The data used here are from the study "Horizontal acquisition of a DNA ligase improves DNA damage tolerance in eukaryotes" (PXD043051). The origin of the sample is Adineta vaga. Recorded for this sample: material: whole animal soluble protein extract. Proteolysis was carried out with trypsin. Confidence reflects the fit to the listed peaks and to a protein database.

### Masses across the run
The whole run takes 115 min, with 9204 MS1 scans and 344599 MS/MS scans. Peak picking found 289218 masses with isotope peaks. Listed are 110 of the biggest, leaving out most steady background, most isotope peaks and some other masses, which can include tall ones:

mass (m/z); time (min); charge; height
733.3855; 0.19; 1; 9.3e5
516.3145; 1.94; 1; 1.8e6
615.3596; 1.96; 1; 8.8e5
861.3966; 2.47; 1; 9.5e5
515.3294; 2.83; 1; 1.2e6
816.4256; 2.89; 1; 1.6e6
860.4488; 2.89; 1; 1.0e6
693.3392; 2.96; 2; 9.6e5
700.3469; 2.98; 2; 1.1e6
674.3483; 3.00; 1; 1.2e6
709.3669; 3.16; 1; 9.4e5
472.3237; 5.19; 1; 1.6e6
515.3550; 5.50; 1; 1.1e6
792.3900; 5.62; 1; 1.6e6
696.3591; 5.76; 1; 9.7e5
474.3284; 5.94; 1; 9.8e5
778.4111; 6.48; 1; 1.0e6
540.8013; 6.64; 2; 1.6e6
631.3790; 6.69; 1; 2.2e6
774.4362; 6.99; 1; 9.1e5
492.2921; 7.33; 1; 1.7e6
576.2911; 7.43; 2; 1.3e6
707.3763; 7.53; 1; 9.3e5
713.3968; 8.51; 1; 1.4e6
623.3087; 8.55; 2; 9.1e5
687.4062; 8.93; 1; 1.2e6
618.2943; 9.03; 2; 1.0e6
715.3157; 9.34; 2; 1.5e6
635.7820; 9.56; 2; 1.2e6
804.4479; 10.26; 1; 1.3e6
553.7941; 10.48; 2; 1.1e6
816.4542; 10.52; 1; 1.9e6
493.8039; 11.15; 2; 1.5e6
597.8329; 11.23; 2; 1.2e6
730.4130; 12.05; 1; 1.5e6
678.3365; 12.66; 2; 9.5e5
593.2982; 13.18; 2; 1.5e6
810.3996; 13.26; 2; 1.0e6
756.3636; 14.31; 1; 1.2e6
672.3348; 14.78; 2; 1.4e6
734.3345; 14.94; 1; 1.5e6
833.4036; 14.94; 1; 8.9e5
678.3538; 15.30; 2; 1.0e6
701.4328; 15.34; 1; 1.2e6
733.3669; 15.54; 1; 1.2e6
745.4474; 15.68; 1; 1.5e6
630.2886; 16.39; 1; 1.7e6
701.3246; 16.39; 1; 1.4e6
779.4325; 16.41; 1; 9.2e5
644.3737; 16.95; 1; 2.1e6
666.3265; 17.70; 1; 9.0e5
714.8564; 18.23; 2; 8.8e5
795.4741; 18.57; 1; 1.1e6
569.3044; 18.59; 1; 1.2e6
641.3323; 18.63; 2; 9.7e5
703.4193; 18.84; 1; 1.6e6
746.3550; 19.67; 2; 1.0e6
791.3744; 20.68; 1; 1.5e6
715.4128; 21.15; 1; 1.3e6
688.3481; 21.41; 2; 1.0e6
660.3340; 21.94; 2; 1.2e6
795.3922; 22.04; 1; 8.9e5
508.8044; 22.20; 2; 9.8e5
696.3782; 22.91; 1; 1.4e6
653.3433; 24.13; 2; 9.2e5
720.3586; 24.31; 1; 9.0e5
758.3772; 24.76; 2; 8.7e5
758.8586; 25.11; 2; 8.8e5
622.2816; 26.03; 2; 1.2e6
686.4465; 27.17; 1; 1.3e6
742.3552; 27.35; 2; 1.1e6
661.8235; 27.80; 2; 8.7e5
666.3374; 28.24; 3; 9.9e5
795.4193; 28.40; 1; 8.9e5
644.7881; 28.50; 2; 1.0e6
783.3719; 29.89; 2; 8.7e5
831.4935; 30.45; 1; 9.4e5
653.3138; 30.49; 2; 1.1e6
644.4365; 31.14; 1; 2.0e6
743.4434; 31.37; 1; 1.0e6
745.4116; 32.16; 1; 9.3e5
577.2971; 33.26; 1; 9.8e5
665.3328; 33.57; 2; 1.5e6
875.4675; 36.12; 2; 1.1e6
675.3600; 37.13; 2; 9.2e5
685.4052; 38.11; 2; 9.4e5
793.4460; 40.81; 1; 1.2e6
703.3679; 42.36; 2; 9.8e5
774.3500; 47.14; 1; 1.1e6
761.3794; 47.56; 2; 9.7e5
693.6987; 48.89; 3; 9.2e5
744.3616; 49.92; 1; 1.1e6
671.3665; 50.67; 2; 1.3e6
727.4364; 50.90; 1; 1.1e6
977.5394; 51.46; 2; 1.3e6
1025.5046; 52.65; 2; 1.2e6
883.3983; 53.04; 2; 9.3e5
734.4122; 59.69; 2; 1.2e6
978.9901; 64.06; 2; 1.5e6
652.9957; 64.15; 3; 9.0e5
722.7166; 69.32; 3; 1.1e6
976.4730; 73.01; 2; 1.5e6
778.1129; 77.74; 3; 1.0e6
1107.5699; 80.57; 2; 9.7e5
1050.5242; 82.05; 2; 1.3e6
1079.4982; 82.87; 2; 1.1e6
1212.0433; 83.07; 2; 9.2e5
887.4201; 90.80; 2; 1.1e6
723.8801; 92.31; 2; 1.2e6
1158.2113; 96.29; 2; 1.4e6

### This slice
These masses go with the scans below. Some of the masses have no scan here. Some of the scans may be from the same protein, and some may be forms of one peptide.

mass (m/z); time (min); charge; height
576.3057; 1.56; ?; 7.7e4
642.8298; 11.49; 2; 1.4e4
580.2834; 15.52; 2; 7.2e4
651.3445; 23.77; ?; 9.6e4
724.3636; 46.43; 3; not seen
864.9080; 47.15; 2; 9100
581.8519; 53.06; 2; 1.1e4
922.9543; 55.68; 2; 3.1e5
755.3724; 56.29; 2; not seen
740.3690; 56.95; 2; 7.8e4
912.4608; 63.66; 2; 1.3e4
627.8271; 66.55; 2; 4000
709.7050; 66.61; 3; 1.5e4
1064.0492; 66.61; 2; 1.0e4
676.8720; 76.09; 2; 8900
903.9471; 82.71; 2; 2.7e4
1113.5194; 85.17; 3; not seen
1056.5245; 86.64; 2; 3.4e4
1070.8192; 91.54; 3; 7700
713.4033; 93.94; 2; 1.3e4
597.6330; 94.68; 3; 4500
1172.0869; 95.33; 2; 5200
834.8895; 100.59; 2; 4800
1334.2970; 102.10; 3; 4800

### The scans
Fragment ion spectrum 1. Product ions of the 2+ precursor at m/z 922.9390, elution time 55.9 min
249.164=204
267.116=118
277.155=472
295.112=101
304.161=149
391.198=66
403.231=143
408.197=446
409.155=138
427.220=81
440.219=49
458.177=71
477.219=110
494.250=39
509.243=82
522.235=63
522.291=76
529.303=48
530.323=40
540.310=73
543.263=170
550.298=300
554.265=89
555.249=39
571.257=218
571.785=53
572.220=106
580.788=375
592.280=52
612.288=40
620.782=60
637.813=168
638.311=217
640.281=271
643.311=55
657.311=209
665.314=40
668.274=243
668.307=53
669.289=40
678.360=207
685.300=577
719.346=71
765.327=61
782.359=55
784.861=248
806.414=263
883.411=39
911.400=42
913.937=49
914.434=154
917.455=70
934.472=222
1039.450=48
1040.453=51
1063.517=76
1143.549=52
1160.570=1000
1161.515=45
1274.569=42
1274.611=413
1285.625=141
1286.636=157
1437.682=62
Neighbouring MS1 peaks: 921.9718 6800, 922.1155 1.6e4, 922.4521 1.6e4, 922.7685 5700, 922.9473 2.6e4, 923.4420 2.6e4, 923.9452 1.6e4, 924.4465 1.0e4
Identified fragments: y2 = 304.161, y3 = 403.231, y4 = 550.298, y5 = 678.360, y6 = 806.414, y7 = 934.472, y8 = 1063.517, y9 = 1160.570, y9++ = 580.788, y10 = 1274.611, y10++ = 637.813, y11 = 1437.682, y11++ = 719.346, y12++ = 784.861, b2 = 277.155, b3 = 408.197, b4 = 571.257, b5 = 685.300, b6 = 782.359, b7 = 911.400, b8 = 1039.450, y7-NH3 = 917.455, y9-NH3 = 1143.549, y9-H2O++ = 571.785, b5-NH3 = 668.274, b6-NH3 = 765.327, a2 = 249.164, a4 = 543.263, a5 = 657.311, parent-H2O++ = 913.937, parent-NH3++ = 914.434, int. YM-CO = 267.116, int. YM = 295.112, int. MYN = 409.155, int. YMY = 458.177, int. YMYN = 572.220, y10++ iso1 = 638.311, b8 iso1 = 1040.453
Likeliest peptide: LYMYNPEQQQFVER
Estimated probability: 99%

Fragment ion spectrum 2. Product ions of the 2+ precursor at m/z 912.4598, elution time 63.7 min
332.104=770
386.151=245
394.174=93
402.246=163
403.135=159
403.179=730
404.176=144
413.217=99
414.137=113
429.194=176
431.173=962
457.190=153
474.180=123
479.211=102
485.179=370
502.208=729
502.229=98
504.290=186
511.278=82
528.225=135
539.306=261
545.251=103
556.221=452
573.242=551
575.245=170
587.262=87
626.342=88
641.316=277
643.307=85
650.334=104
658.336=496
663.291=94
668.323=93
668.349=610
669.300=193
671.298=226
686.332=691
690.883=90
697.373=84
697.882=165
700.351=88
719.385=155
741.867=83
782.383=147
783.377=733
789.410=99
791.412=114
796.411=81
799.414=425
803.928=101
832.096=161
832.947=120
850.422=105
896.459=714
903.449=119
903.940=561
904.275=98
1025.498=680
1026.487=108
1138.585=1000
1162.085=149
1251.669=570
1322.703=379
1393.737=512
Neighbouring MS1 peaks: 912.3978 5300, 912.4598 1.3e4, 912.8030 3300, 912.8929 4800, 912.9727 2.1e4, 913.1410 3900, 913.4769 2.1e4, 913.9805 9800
Identified fragments: y3 = 402.246, y4 = 539.306, y5 = 668.349, y6 = 783.377, y7 = 896.459, y8 = 1025.498, y9 = 1138.585, y10 = 1251.669, y10++ = 626.342, y11 = 1322.703, y12 = 1393.737, y12++ = 697.373, y14++ = 803.928, b3 = 332.104, b4 = 431.173, b5 = 502.208, b6 = 573.242, b7 = 686.332, b8 = 799.414, y5-H2O = 650.334, b4-NH3 = 414.137, b5-NH3 = 485.179, b6-NH3 = 556.221, b7-H2O = 668.323, b7-NH3 = 669.300, b8-NH3 = 782.383, a4 = 403.179, a6 = 545.251, a7 = 658.336, parent-H2O++ = 903.449, parent-NH3++ = 903.940
Likeliest peptide: C(cam)GNVAAILELDEHLNR
Estimated probability: 99%

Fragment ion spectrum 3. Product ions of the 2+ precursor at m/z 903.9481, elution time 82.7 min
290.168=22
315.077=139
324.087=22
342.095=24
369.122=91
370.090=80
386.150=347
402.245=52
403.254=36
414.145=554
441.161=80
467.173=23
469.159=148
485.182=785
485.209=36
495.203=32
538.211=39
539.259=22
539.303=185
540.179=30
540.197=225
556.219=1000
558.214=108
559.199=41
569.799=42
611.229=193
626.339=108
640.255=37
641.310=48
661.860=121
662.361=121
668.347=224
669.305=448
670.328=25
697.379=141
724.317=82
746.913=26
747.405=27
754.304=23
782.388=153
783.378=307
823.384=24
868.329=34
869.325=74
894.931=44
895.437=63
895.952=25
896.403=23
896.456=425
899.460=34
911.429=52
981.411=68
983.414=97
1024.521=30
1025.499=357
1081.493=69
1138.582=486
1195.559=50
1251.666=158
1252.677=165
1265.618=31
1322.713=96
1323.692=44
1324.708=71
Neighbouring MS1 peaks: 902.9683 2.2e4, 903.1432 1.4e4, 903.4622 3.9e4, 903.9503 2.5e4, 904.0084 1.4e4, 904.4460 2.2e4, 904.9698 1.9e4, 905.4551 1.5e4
Against scan 2, the neutral mass is about 17.02 Da lighter. The peaks in common include scan 2's y6, y7, y8, y9, y10, y10++, y11 and y12++. Moved by the same mass: scan 2's b3 to 315.077, b4 to 414.145, b5 to 485.182, b6 to 556.219, b7 to 669.305.
Identified fragments: y3 = 402.245, y4 = 539.303, y5 = 668.347, y6 = 783.378, y7 = 896.456, y8 = 1025.499, y9 = 1138.582, y9++ = 569.799, y10 = 1251.666, y10++ = 626.339, y11 = 1322.713, y11++ = 661.860, y12++ = 697.379, y13++ = 746.913, b3 = 315.077, b4 = 414.145, b5 = 485.182, b6 = 556.219, b7 = 669.305, b8 = 782.388, b9 = 911.429, b10 = 1024.521, b5-H2O = 467.173, b6-H2O = 538.211, a4 = 386.150, a7 = 641.310, parent-H2O++ = 894.931, parent-NH3++ = 895.437, y11++ iso1 = 662.361, y10 iso1 = 1252.677
Likeliest peptide: C(cam)GN(-nh3)VAAILELDEHLNR
Estimated probability: 75%

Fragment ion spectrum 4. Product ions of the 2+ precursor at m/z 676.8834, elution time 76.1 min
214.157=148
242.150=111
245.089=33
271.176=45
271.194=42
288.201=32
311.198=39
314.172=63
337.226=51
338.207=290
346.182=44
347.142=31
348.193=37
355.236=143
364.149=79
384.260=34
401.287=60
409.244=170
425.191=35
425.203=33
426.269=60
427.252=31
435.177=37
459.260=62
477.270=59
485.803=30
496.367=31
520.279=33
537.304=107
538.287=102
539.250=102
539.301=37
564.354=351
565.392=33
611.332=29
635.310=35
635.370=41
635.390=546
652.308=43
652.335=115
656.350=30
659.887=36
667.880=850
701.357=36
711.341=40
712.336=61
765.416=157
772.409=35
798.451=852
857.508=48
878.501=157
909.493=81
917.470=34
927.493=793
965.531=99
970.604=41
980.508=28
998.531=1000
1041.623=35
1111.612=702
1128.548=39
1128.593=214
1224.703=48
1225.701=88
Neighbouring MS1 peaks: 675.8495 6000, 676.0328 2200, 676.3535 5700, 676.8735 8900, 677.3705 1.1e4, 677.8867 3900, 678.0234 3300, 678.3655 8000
Identified fragments: y2 = 288.201, y3 = 401.287, y4 = 564.354, y5 = 635.390, y6 = 798.451, y7 = 927.493, y8 = 998.531, y9 = 1111.612, y10 = 1224.703, b2 = 242.150, b3 = 355.236, b4 = 426.269, y2-NH3 = 271.176, y3-NH3 = 384.260, y7-H2O = 909.493, y8-H2O = 980.508, b3-H2O = 337.226, b3-NH3 = 338.207, b4-NH3 = 409.244, b5-H2O = 537.304, b5-NH3 = 538.287, b6-NH3 = 701.357, a2 = 214.157, parent-H2O++ = 667.880, int. LAE = 314.172, int. AYL = 348.193, int. AEY = 364.149, int. LLAE = 427.252
Likeliest peptide: QLLAEYAYLLR
Estimated probability: 99%

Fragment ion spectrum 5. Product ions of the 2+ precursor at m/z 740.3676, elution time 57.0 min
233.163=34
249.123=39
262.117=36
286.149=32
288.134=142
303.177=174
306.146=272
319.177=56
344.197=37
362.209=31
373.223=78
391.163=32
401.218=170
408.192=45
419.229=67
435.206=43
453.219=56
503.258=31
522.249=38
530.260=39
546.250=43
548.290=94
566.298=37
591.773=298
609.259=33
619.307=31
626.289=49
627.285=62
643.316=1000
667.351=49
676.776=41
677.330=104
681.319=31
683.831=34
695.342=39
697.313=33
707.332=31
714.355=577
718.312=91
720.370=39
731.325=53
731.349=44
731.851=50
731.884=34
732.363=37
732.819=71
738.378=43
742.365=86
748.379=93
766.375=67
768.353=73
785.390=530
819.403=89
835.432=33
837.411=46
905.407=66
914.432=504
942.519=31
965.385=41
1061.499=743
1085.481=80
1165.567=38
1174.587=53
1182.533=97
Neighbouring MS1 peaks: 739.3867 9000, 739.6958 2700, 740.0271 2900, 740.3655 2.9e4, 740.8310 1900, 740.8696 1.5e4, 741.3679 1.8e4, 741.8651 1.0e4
Identified fragments: y2 = 303.177, y5 = 643.316, y6 = 714.355, y7 = 785.390, y8 = 914.432, y9 = 1061.499, y10 = 1174.587, b3 = 306.146, b4 = 419.229, b5 = 566.298, b6 = 695.342, b7 = 766.375, b8 = 837.411, y2-NH3 = 286.149, y5-NH3 = 626.289, y9-H2O++ = 522.249, b3-H2O = 288.134, b4-H2O = 401.218, b5-H2O = 548.290, b6-H2O = 677.330, b8-H2O = 819.403, a7 = 738.378, parent-NH3++ = 731.851, int. FT = 249.123, int. FTI-H2O = 344.197, int. FTI = 362.209
Likeliest peptide: GFTIFEAAPQDQR
Estimated probability: 99%

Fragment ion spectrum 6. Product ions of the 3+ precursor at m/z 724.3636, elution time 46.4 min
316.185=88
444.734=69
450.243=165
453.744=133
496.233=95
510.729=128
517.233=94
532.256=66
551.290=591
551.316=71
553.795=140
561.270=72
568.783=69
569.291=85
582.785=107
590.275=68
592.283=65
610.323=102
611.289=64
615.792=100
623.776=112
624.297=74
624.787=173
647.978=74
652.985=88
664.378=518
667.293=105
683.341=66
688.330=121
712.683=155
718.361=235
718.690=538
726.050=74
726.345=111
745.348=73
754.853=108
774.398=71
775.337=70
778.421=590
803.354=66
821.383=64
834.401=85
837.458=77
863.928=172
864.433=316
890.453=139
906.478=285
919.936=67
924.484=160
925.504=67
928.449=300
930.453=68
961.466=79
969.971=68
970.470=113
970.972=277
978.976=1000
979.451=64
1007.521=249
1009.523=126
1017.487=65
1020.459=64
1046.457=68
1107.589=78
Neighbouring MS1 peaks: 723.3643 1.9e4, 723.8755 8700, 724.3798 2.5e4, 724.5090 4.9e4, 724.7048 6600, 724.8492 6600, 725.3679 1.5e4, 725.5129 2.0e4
Identified fragments: y3 = 450.243, y4 = 551.290, y5 = 664.378, y6 = 778.421, y7 = 906.478, y7++ = 453.744, y8 = 1007.521, y14++ = 863.928, y15++ = 928.449, y16++ = 978.976, y16+++ = 652.985, b3 = 316.185, b5 = 532.256, b7 = 774.398, b9 = 1017.487, b10++ = 582.785, y7-H2O++ = 444.734, y9-NH3++ = 569.291, y15-NH3++ = 919.936, y16-H2O++ = 969.971, y16-NH3++ = 970.470, b11-H2O++ = 624.297, b11-NH3++ = 624.787, b12-H2O++ = 688.330, b13-H2O++ = 745.348, parent-H2O+++ = 718.361, parent-NH3+++ = 718.690, y14++ iso1 = 864.433
Likeliest peptide: TLTESNKENFTQNITQFR
Estimated probability: 99%

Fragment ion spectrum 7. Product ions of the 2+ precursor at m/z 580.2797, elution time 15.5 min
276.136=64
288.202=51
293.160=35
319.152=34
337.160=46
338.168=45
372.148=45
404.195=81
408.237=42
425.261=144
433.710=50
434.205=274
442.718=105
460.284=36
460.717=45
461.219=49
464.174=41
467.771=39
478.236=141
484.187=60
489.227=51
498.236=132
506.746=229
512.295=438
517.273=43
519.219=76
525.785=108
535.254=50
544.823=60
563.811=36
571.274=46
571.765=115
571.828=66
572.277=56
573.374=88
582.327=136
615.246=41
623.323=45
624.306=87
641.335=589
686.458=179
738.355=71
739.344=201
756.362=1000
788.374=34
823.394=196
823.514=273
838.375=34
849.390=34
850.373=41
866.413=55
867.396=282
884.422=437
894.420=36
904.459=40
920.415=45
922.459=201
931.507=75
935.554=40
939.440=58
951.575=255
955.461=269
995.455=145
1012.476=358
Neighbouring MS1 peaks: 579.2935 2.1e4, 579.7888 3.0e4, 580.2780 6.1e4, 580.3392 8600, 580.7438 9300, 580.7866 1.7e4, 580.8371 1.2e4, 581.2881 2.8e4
Identified fragments: y2 = 288.202, y3 = 425.261, y4 = 512.295, y5 = 641.335, y6 = 756.362, y7 = 884.422, y7++ = 442.718, y8 = 955.461, y8++ = 478.236, y9 = 1012.476, y9++ = 506.746, b3 = 276.136, b4 = 404.195, b5 = 519.219, y3-NH3 = 408.237, y5-H2O = 623.323, y5-NH3 = 624.306, y6-H2O = 738.355, y6-NH3 = 739.344, y7-H2O = 866.413, y7-NH3 = 867.396, y7-H2O++ = 433.710, y7-NH3++ = 434.205, y9-NH3 = 995.455, y9-NH3++ = 498.236, parent-H2O++ = 571.274, parent-NH3++ = 571.765
Likeliest peptide: FGAQDESHLR
Estimated probability: 99%
Looks chimeric with: AHQHLLTAIR (2+, m/z 580.34): b3 = 337.160, y5 = 573.374, y6 = 686.458, y7 = 823.514, y8 = 951.575

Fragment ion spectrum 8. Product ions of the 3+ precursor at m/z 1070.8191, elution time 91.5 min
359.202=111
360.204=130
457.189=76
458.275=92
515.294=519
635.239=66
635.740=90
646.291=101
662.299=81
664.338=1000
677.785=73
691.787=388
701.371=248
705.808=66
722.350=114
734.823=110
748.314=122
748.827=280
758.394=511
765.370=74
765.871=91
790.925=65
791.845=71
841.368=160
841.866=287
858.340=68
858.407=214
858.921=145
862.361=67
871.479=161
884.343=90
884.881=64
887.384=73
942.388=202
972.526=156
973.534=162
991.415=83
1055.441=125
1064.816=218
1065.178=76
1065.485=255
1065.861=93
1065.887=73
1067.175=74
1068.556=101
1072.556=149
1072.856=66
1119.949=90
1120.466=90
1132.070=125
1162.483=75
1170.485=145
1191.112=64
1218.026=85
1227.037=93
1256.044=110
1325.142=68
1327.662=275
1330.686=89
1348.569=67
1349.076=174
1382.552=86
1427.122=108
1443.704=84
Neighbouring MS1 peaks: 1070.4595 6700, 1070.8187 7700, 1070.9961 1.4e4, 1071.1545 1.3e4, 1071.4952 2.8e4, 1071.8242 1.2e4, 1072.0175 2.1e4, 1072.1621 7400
Identified fragments: y3 = 359.202, y4 = 458.275, y5 = 515.294, y6 = 701.371, y7 = 758.394, y8 = 871.479, y9 = 972.526, y12 = 1327.662, y12++ = 664.338, y14++ = 765.370, y15++ = 858.407, b11++ = 635.239, b12 = 1382.552, b12++ = 691.787, b13++ = 748.314, b14++ = 841.368, b15++ = 884.881, b16++ = 942.388, b18++ = 1055.441, b19++ = 1119.949, b20++ = 1170.485, b21++ = 1227.037, b23++ = 1348.569, b21-H2O++ = 1218.026, parent-H2O+++ = 1064.816, b11++ iso1 = 635.740, y14++ iso1 = 765.871, b14++ iso1 = 841.866, y9 iso1 = 973.534, b23++ iso1 = 1349.076
Likeliest peptide: MEVPHDGPMC(cam)DLLWSDPEETLGWGVSPR
Estimated probability: 99%

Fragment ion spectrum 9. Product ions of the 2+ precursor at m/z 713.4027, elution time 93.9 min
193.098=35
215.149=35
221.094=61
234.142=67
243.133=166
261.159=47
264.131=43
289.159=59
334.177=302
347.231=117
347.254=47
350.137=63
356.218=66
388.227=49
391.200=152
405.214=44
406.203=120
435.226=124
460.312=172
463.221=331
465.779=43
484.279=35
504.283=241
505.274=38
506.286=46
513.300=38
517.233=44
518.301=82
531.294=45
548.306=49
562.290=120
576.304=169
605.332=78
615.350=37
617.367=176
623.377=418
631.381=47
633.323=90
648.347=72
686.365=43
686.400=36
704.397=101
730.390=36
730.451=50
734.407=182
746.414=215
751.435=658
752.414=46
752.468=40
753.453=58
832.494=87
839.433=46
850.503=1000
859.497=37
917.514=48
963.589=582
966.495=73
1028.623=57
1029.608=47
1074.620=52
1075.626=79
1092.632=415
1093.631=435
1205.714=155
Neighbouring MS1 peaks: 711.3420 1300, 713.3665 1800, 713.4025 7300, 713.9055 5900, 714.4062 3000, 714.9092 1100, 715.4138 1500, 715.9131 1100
Identified fragments: y2 = 234.142, y3 = 347.231, y4 = 460.312, y5 = 623.377, y6 = 751.435, y7 = 850.503, y8 = 963.589, y9 = 1092.632, y10 = 1205.714, b2 = 221.094, b3 = 334.177, b4 = 463.221, b5 = 576.304, b8 = 966.495, y6-NH3 = 734.407, y7-H2O = 832.494, y9-H2O = 1074.620, a2 = 193.098, a4 = 435.226, a5 = 548.306, parent-H2O++ = 704.397, int. LE = 243.133, int. LEI = 356.218, int. VQY = 391.200, int. QYL = 405.214, int. IVQY = 504.283, int. QYLI = 518.301, y9 iso1 = 1093.631
Likeliest peptide: GYLEIVQYLISK
Estimated probability: 99%

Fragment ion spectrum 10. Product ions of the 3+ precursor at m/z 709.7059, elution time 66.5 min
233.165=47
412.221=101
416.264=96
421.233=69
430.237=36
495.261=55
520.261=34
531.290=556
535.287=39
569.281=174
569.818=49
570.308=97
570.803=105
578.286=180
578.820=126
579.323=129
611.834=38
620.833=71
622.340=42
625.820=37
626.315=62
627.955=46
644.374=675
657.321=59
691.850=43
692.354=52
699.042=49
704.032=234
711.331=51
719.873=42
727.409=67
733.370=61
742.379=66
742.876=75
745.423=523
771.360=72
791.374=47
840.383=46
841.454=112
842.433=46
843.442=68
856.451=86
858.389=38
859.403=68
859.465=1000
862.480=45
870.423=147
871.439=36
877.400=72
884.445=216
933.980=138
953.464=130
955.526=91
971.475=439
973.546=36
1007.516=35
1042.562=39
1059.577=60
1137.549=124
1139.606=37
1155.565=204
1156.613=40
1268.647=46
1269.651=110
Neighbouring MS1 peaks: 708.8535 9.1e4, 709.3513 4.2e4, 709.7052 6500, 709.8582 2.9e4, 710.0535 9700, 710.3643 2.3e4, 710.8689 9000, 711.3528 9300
Identified fragments: y3 = 416.264, y4 = 531.290, y5 = 644.374, y6 = 745.423, y7 = 859.465, y7++ = 430.237, y9 = 1059.577, y10++ = 578.820, y11++ = 622.340, y17++ = 933.980, y18++ = 1007.516, b4 = 520.261, b5 = 657.321, b7 = 771.360, b8 = 884.445, b9 = 971.475, b11 = 1155.565, b11++ = 578.286, b12 = 1268.647, b13++ = 691.850, b14++ = 742.379, y6-H2O = 727.409, y7-H2O = 841.454, y7-NH3 = 842.433, y7-H2O++ = 421.233, y8-NH3 = 955.526, y9-NH3 = 1042.562, y10-NH3 = 1139.606, y10-H2O++ = 569.818, y10-NH3++ = 570.308, b9-H2O = 953.464, b11-H2O = 1137.549, b11-H2O++ = 569.281, b12-H2O++ = 625.820, b14-H2O++ = 733.370, a2 = 233.165, a8 = 856.451, parent-NH3+++ = 704.032, int. PSIN = 412.221, y10++ iso1 = 579.323, b13++ iso1 = 692.354, b14++ iso1 = 742.876
Likeliest peptide: IFC(cam)VHGGLSPSINTLDQIR
Estimated probability: 99%

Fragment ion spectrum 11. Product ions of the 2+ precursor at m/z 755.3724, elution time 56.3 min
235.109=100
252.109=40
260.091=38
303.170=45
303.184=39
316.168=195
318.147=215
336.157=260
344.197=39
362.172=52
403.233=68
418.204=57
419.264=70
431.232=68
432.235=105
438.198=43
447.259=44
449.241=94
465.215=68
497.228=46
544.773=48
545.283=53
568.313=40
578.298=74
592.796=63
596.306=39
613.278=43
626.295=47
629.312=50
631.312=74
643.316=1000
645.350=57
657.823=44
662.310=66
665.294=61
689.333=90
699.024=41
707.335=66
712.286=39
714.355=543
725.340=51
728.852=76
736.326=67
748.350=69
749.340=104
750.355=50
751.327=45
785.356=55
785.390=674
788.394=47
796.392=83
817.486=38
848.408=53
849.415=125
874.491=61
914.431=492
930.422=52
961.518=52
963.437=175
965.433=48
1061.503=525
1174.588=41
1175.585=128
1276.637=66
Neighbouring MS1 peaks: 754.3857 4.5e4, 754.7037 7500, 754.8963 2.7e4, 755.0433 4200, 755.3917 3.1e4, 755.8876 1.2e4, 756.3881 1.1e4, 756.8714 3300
Identified fragments: y2 = 303.184, y3 = 418.204, y5 = 643.316, y6 = 714.355, y7 = 785.390, y8 = 914.431, y9 = 1061.503, y10 = 1174.588, b2 = 235.109, b3 = 336.157, b4 = 449.241, b5 = 596.306, b7 = 796.392, y5-NH3 = 626.295, y11-H2O++ = 629.312, b3-H2O = 318.147, b4-H2O = 431.232, b5-H2O = 578.298, b6-H2O = 707.335, b8-H2O = 849.415, a5 = 568.313
Likeliest peptide: SFTIFEAAPQDQR
Estimated probability: 99%

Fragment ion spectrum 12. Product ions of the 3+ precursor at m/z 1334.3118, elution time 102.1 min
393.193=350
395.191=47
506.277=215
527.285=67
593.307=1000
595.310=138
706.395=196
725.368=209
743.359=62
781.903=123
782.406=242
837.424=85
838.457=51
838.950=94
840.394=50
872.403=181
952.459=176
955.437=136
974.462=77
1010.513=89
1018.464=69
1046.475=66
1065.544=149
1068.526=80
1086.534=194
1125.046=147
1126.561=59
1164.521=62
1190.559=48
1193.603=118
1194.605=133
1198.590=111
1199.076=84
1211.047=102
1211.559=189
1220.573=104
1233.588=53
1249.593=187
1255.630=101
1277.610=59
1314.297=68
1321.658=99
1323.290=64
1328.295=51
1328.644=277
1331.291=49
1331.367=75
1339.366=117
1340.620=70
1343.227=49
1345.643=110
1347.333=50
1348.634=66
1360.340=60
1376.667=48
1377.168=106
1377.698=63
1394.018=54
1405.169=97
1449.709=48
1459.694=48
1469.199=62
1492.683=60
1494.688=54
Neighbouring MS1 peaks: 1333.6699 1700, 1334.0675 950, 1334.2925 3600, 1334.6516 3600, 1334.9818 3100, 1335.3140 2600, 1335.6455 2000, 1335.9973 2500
Identified fragments: y3 = 393.193, y4 = 506.277, y5 = 593.307, y6 = 706.395, y7 = 837.424, y8 = 952.459, y9 = 1065.544, y10 = 1193.603, y11 = 1321.658, y12 = 1449.709, y12++ = 725.368, y13++ = 781.903, y14++ = 838.457, y17++ = 1010.513, y20++ = 1199.076, y21++ = 1255.630, b5 = 527.285, y20-NH3++ = 1190.559, parent-NH3+++ = 1328.295, y13++ iso1 = 782.406, y10 iso1 = 1194.605
Likeliest peptide: LDALNNDDILYTELFDN(deam)DQTILQQQLDMISIMSR as its M+1 isotope
Estimated probability: 45%
Other candidates: LDALNN(deam)DDILYTELFDNDQTILQQQLDMISIMSR as its M+1 isotope, 25%; LDALNNDDILYTELFDNDQTILQQQLDMISIMSR as its M+2 isotope, 10%; LDALNNDDILYTELFDNDQ(deam)TILQQQLDMISIMSR as its M+1 isotope, 5%
The 1 Da shift has two readings: isotope or deamidation.

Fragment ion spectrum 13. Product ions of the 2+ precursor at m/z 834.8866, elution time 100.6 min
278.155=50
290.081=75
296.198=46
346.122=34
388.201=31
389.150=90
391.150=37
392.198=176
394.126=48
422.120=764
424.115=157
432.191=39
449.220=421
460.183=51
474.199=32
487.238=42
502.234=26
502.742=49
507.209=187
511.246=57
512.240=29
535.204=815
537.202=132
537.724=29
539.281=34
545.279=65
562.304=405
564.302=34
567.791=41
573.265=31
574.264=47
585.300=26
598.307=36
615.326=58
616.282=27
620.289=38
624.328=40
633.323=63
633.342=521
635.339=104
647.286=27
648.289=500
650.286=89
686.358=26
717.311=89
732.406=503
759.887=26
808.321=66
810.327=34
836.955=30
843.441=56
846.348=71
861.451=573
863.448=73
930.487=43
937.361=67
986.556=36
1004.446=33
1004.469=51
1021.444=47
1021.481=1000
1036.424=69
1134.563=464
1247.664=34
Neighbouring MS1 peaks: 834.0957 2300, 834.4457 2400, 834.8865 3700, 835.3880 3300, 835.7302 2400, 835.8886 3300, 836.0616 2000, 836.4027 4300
Identified fragments: y2 = 278.155, y3 = 392.198, y4 = 449.220, y5 = 562.304, y6 = 633.342, y7 = 732.406, y8 = 861.451, y9 = 1021.481, y9++ = 511.246, y10 = 1134.563, y10++ = 567.791, y11 = 1247.664, y11++ = 624.328, b3 = 422.120, b4 = 535.204, b5 = 648.289, b6 = 808.321, b7 = 937.361, b8 = 1036.424, y4-NH3 = 432.191, y5-NH3 = 545.279, y8-H2O = 843.441, y9-NH3 = 1004.446, y9-H2O++ = 502.234, y11-H2O++ = 615.326, a3 = 394.126, a4 = 507.209, int. C(cam)E = 290.081, int. C(cam)EV = 389.150, int. C(cam)EVA = 460.183
Likeliest peptide: C(pyrocam)FMLLC(cam)EVALGNMK
Estimated probability: 70%

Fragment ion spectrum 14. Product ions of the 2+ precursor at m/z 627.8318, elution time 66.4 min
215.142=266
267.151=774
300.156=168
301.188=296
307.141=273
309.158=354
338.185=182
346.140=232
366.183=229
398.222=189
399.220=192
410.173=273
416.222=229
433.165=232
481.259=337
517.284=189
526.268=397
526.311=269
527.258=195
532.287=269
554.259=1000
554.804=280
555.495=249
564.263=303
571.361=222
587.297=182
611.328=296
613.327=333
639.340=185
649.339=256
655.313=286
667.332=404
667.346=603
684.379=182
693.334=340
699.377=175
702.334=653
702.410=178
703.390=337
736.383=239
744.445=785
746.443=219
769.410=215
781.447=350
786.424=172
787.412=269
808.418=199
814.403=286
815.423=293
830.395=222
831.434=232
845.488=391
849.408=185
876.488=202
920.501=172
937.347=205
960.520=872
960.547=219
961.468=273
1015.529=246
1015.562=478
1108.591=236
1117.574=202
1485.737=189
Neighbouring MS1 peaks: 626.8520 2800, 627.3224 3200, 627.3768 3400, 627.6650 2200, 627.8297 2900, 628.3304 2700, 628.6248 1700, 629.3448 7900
Identified fragments: y6 = 744.445, y7 = 845.488, y8 = 960.520, b3 = 410.173, b6-H2O = 693.334, b7-H2O = 830.395, a2 = 267.151, int. SLH = 338.185, int. HLF = 398.222
Likeliest peptide: FFDTSLHLFK
Estimated probability: 75%

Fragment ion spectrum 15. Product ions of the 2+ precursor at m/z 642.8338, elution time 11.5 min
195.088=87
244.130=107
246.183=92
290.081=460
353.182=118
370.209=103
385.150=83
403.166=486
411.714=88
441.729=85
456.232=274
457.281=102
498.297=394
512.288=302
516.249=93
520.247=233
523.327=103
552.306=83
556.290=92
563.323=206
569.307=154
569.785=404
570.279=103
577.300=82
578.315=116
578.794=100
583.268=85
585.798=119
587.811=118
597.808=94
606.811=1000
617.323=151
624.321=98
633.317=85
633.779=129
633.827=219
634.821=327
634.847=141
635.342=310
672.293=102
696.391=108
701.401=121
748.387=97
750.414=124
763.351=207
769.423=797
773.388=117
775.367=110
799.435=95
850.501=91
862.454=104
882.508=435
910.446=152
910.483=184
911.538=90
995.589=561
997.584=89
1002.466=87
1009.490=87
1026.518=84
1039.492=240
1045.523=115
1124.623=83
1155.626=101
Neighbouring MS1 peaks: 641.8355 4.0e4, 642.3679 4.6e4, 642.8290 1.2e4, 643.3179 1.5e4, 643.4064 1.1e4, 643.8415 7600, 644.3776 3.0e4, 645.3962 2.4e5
Identified fragments: y2 = 246.183, y4 = 512.288, y6 = 769.423, y7 = 882.508, y8 = 995.589, y8++ = 498.297, y9 = 1124.623, b2 = 290.081, b3 = 403.166, b4 = 516.249, b6 = 773.388, b7 = 910.446, b8 = 1039.492, b8++ = 520.247, b9++ = 569.785, b3-H2O = 385.150, parent-H2O++ = 633.827
Likeliest peptide: C(cam)ELIKEHEVK
Estimated probability: 99%

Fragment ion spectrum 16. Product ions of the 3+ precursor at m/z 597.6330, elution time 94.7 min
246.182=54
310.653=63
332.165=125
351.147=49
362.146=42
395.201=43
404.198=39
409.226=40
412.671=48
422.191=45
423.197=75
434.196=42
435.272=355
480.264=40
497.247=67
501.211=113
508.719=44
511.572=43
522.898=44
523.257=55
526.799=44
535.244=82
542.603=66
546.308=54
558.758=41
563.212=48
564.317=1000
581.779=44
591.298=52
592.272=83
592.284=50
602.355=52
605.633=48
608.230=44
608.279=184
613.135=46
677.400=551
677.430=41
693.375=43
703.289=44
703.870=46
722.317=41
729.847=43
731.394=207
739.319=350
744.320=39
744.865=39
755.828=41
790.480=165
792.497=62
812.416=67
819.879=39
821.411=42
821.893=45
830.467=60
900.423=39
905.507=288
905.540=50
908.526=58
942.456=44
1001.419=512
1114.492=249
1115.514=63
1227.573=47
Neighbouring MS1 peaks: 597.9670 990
Identified fragments: y3 = 435.272, y4 = 564.317, y5 = 677.400, y6 = 790.480, y7 = 905.507, y8++ = 526.799, b4 = 423.197, b6 = 608.279, b7 = 739.319, b9 = 1001.419, b9++ = 501.211, b10 = 1114.492, b11 = 1227.573, y4-H2O = 546.308, y12-NH3++ = 744.865, a4 = 395.201
Likeliest peptide: GDIHGQMFDLLELFR
Estimated probability: 99%

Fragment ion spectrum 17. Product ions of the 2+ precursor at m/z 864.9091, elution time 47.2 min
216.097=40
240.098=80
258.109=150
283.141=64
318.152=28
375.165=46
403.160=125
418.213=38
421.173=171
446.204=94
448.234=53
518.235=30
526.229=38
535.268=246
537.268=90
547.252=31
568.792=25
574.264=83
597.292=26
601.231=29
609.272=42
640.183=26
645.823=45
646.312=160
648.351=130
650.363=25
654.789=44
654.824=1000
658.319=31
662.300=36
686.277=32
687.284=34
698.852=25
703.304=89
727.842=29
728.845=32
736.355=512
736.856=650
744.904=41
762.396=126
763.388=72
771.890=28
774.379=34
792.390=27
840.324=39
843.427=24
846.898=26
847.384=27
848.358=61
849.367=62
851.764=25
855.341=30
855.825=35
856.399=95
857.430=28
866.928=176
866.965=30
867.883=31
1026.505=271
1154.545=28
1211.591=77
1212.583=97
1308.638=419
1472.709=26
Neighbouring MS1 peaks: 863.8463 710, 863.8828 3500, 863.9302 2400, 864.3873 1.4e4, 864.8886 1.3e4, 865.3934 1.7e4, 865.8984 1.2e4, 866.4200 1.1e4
Identified fragments: y3 = 448.234, y4 = 535.268, y5 = 648.351, y6 = 762.396, y8 = 1026.505, y10 = 1211.591, y11 = 1308.638, y11++ = 654.824, y12++ = 736.355, b2 = 258.109, b3 = 421.173, b6 = 703.304, y4-NH3 = 518.235, y10-H2O++ = 597.292, y11-H2O++ = 645.823, y11-NH3++ = 646.312, y12-NH3++ = 727.842, b2-H2O = 240.098, b3-H2O = 403.160, b6-NH3 = 686.277, b7-H2O = 848.358, parent-NH3++ = 856.399, int. TN = 216.097, int. PGQ = 283.141, int. QYPG = 446.204, int. PGQYT = 547.252, y12++ iso1 = 736.856, b7-H2O iso1 = 849.367
Likeliest peptide: EQYPGQYTNISC(cam)LR
Estimated probability: 99%

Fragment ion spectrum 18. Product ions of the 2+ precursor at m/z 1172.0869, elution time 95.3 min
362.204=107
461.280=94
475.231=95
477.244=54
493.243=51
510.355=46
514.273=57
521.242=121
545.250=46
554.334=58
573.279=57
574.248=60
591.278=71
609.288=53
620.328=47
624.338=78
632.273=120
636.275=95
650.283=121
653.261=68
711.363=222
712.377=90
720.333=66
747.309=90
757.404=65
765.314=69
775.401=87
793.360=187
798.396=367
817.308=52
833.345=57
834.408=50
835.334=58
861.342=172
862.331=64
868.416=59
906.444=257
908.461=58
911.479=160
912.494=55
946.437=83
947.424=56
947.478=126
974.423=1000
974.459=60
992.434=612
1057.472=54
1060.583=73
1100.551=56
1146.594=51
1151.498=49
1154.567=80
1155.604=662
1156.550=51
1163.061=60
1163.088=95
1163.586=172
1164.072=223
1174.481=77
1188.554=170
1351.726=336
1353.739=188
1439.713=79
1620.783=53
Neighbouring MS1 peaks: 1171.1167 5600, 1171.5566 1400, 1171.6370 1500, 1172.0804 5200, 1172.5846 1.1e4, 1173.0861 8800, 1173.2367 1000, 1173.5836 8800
Identified fragments: y3 = 362.204, y4 = 461.280, y5 = 624.338, y6 = 711.363, y7 = 798.396, y8 = 911.479, y10 = 1155.604, y12 = 1351.726, b4 = 521.242, b5 = 650.283, b6 = 765.314, b8 = 992.434, b10 = 1188.554, b5-H2O = 632.273, b6-H2O = 747.309, b7-H2O = 861.342, b7-NH3 = 862.331, b8-H2O = 974.423, a4 = 493.243, parent-H2O++ = 1163.088, parent-NH3++ = 1163.586, int. PVPFI = 554.334
Likeliest peptide: EPFFEDNLPVPFISSYVQSK
Estimated probability: 99%

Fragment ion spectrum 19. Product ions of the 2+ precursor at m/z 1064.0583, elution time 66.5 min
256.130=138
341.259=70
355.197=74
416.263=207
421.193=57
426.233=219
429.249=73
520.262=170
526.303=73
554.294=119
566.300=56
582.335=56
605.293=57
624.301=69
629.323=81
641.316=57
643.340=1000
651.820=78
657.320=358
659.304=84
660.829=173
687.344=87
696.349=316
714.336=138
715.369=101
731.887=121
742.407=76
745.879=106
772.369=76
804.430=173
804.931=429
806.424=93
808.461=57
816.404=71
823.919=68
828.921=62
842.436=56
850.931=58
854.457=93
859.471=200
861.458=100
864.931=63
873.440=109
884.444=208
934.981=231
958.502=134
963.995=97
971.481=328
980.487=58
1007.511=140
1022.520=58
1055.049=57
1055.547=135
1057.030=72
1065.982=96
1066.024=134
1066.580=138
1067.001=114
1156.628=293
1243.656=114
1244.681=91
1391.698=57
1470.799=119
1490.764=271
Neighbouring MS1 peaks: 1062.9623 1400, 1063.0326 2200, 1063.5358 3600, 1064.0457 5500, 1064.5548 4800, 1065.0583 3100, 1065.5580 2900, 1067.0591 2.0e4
Same neutral mass as scan 10, in a different charge state and at about the same time. Shared peaks include that scan's b4, b5, b8, b9, y3, y7 and y18++.
Identified fragments: y3 = 416.263, y7 = 859.471, y10 = 1156.628, y11 = 1243.656, y14 = 1470.799, y15++ = 804.430, y18++ = 1007.511, b3 = 421.193, b4 = 520.262, b5 = 657.320, b6 = 714.336, b8 = 884.444, b9 = 971.481, y7-NH3 = 842.436, a5 = 629.323, parent-H2O++ = 1055.049, parent-NH3++ = 1055.547, int. GLSP = 355.197
Likeliest peptide: IFC(cam)VHGGLSPSINTLDQIR
Estimated probability: 99%

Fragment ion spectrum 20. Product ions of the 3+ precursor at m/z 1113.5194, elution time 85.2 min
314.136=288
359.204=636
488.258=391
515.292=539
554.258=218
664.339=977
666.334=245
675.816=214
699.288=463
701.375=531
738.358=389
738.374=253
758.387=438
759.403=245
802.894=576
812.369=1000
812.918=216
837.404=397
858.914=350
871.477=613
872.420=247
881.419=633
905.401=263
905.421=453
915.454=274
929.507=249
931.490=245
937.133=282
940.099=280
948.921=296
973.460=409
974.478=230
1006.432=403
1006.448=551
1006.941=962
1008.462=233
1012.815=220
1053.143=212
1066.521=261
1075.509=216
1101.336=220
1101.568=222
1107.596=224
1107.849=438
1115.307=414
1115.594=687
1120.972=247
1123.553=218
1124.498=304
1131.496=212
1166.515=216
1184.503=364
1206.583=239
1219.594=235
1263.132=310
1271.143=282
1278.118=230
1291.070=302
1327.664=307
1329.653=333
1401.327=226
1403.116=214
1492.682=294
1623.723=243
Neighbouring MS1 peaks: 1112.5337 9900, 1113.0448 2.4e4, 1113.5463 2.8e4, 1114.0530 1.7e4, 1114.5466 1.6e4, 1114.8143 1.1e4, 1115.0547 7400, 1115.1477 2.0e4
Compared with scan 8, the neutral mass is about 128.10 Da heavier. The peaks in common include that scan's y3, y5, y6, y7, y8, y12 and y12++. Shifted by that mass, divided by the ion's charge: scan 8's b11++ to 699.288 (b12++ here), b13++ to 812.369 (b14++ here), b14++ to 905.401 (b15++ here), b15++ to 948.921 (b16++ here), b16++ to 1006.432 (b17++ here).
Identified fragments: y3 = 359.204, y5 = 515.292, y6 = 701.375, y7 = 758.387, y8 = 871.477, y10 = 1101.568, y12 = 1327.664, y12++ = 664.339, b4 = 488.258, b7 = 837.404, b12++ = 699.288, b14 = 1623.723, b14++ = 812.369, b15++ = 905.401, b16++ = 948.921, b17++ = 1006.432, b22++ = 1291.070, b9-H2O = 973.460, parent-NH3+++ = 1107.849, b17++ iso1 = 1006.941
Likeliest peptide: KMEVPHDGPMC(cam)DLLWSDPEETLGWGVSPR
Estimated probability: 90%

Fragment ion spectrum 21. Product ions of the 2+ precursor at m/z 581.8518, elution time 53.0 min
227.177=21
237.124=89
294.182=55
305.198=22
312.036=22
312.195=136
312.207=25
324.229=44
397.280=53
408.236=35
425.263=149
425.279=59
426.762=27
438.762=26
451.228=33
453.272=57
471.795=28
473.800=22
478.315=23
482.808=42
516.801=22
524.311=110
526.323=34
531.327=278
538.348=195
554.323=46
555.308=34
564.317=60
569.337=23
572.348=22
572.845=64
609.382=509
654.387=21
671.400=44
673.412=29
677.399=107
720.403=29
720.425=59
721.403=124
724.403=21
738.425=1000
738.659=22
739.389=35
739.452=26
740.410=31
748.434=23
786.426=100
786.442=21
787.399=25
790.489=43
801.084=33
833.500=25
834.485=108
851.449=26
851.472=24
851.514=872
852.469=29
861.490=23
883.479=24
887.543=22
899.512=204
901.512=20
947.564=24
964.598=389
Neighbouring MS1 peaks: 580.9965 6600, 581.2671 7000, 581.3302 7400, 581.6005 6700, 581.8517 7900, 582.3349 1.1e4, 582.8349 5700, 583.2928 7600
Identified fragments: y3 = 425.263, y4 = 538.348, y5 = 609.382, y5++ = 305.198, y7 = 851.514, y8 = 964.598, y8++ = 482.808, y9++ = 531.327, b3 = 312.195, b4 = 425.279, b5 = 554.323, b7 = 738.425, y3-NH3 = 408.236, y6-NH3 = 721.403, y7-H2O = 833.500, y7-NH3 = 834.485, y8-NH3 = 947.564, y8-H2O++ = 473.800, b3-H2O = 294.182, b7-H2O = 720.425, a4 = 397.280, a5 = 526.323, parent-H2O++ = 572.845, int. LL = 227.177, int. PLL = 324.229, int. PLLE = 453.272, int. PLLEA = 524.311
Likeliest peptide: TPLLEAIHLR
Estimated probability: 99%

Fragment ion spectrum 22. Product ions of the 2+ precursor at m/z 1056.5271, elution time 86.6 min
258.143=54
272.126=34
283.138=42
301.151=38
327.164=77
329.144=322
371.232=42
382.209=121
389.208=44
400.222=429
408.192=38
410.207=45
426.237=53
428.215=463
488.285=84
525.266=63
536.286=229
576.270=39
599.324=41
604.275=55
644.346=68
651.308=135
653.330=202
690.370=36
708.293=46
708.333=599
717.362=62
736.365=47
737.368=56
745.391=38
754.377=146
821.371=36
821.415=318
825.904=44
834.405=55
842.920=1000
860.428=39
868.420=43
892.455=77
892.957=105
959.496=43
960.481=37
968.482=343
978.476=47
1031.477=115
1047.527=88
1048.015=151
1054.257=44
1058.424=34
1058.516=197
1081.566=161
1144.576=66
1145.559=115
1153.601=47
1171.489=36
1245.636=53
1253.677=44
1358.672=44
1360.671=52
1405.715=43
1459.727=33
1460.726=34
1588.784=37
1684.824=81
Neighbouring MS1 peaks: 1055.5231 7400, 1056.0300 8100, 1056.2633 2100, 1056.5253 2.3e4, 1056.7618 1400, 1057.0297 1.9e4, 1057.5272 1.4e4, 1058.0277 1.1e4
Identified fragments: y3 = 389.208, y4 = 536.286, y5 = 651.308, y6 = 708.333, y7 = 821.415, y8 = 968.482, y9 = 1081.566, y11 = 1358.672, y12 = 1459.727, y14 = 1684.824, y14++ = 842.920, y15++ = 892.455, y17++ = 978.476, b4 = 329.144, b5 = 428.215, b6 = 525.266, b7 = 653.330, b8 = 754.377, b9 = 868.420, b10 = 1031.477, b11 = 1144.576, y14-NH3++ = 834.405, b5-H2O = 410.207, b8-H2O = 736.365, a4 = 301.151, a5 = 400.222, parent-H2O++ = 1047.527, parent-NH3++ = 1048.015, int. GDV = 272.126, int. PQT = 327.164, int. VPQT = 426.237, int. PQTNY = 604.275, int. PQTNYL = 717.362, y15++ iso1 = 892.957, y12 iso1 = 1460.726
Likeliest peptide: VGGDVPQTNYLFLGDFVDR
Estimated probability: 99%

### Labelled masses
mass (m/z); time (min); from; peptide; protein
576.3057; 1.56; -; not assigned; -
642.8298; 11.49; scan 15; C(cam)ELIKEHEVK; Serine/threonine-protein phosphatase (A0A814VIU6)
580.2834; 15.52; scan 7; FGAQDESHLR; RanBD1 domain-containing protein (A0A815YI05)
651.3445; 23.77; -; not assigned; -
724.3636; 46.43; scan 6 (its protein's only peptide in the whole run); TLTESNKENFTQNITQFR; Exportin-7/Ran-binding protein 17 TPR repeats domain-containing protein (A0A815PHQ6) (rests on one peptide)
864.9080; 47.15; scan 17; EQYPGQYTNISC(cam)LR; tRNA (guanine-N(7)-)-methyltransferase (A0A815F6U8)
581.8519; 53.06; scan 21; TPLLEAIHLR; Poly [ADP-ribose] polymerase (A0A814Y4X2)
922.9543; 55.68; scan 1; LYMYNPEQQQFVER; RanBD1 domain-containing protein (A0A815YI05)
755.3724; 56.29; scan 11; SFTIFEAAPQDQR; Serine/threonine-protein phosphatase (A0A814VIU6)
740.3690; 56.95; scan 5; GFTIFEAAPQDQR; a variant or close relative of Serine/threonine-protein phosphatase (A0A814VIU6)
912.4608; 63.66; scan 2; C(cam)GNVAAILELDEHLNR; Serine/threonine-protein phosphatase (A0A814VIU6)
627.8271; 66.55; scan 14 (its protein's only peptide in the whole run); FFDTSLHLFK (uncertain); Uncharacterized protein (A0A813UTW5), if the peptide is right (rests on one peptide)
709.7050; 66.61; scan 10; IFC(cam)VHGGLSPSINTLDQIR; a variant or close relative of Serine/threonine-protein phosphatase (A0A814VIU6)
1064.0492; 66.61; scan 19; IFC(cam)VHGGLSPSINTLDQIR; a variant or close relative of Serine/threonine-protein phosphatase (A0A814VIU6)
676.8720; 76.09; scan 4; QLLAEYAYLLR; tRNA (guanine-N(7)-)-methyltransferase (A0A815F6U8)
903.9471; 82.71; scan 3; C(cam)GN(-nh3)VAAILELDEHLNR (uncertain); Serine/threonine-protein phosphatase (A0A814VIU6), if the peptide is right
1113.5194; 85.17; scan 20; KMEVPHDGPMC(cam)DLLWSDPEETLGWGVSPR; Serine/threonine-protein phosphatase (A0A814VIU6)
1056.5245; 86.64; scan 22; VGGDVPQTNYLFLGDFVDR; Serine/threonine-protein phosphatase (A0A814VIU6)
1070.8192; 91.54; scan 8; MEVPHDGPMC(cam)DLLWSDPEETLGWGVSPR; Serine/threonine-protein phosphatase (A0A814VIU6)
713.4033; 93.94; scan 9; GYLEIVQYLISK; Poly [ADP-ribose] polymerase (A0A814Y4X2)
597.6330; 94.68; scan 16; GDIHGQMFDLLELFR; Serine/threonine-protein phosphatase (A0A814VIU6)
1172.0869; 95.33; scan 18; EPFFEDNLPVPFISSYVQSK; Poly [ADP-ribose] polymerase (A0A814Y4X2)
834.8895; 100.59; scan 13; C(pyrocam)FMLLC(cam)EVALGNMK (uncertain); Poly [ADP-ribose] polymerase (A0A814Y4X2), if the peptide is right
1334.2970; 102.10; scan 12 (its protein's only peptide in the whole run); LDALNNDDILYTELFDN(deam)DQTILQQQLDMISIMSR as its M+1 isotope (uncertain); Exportin-7/Ran-binding protein 17 TPR repeats domain-containing protein (A0A815PHQ6) (rests on one peptide)

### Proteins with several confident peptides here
- Scans 1 and 7: 2 peptides of RanBD1 domain-containing protein (XAT740_LOCUS44391, A0A815YI05, Adineta ricciae). These scans cover residues 187-200 and 255-264 of its 377 residues.
- Scans 2, 5, 8, 10, 11, 15, 16, 19, 20 and 22: 9 peptides of Serine/threonine-protein phosphatase (EDS130_LOCUS3155, A0A814VIU6, Adineta ricciae) or of its close relatives. Scan 3 may belong here too.
- Scans 4 and 17: 2 peptides of tRNA (guanine-N(7)-)-methyltransferase (BJG266_LOCUS33681, A0A815F6U8, Adineta steineri). These scans cover residues 114-127 and 168-178 of its 261 residues.
- Scans 6 and 12: 2 peptides of Exportin-7/Ran-binding protein 17 TPR repeats domain-containing protein (OKA104_LOCUS16548, A0A815PHQ6, Adineta steineri). These scans cover residues 460-493 and 1138-1155 of its 1211 residues.
- Scans 9, 18 and 21: 3 peptides of Poly [ADP-ribose] polymerase (EDS130_LOCUS26641, A0A814Y4X2, Adineta ricciae). These scans cover residues 374-393, 773-784 and 1221-1230 of its 2552 residues. Scan 13 may belong here too.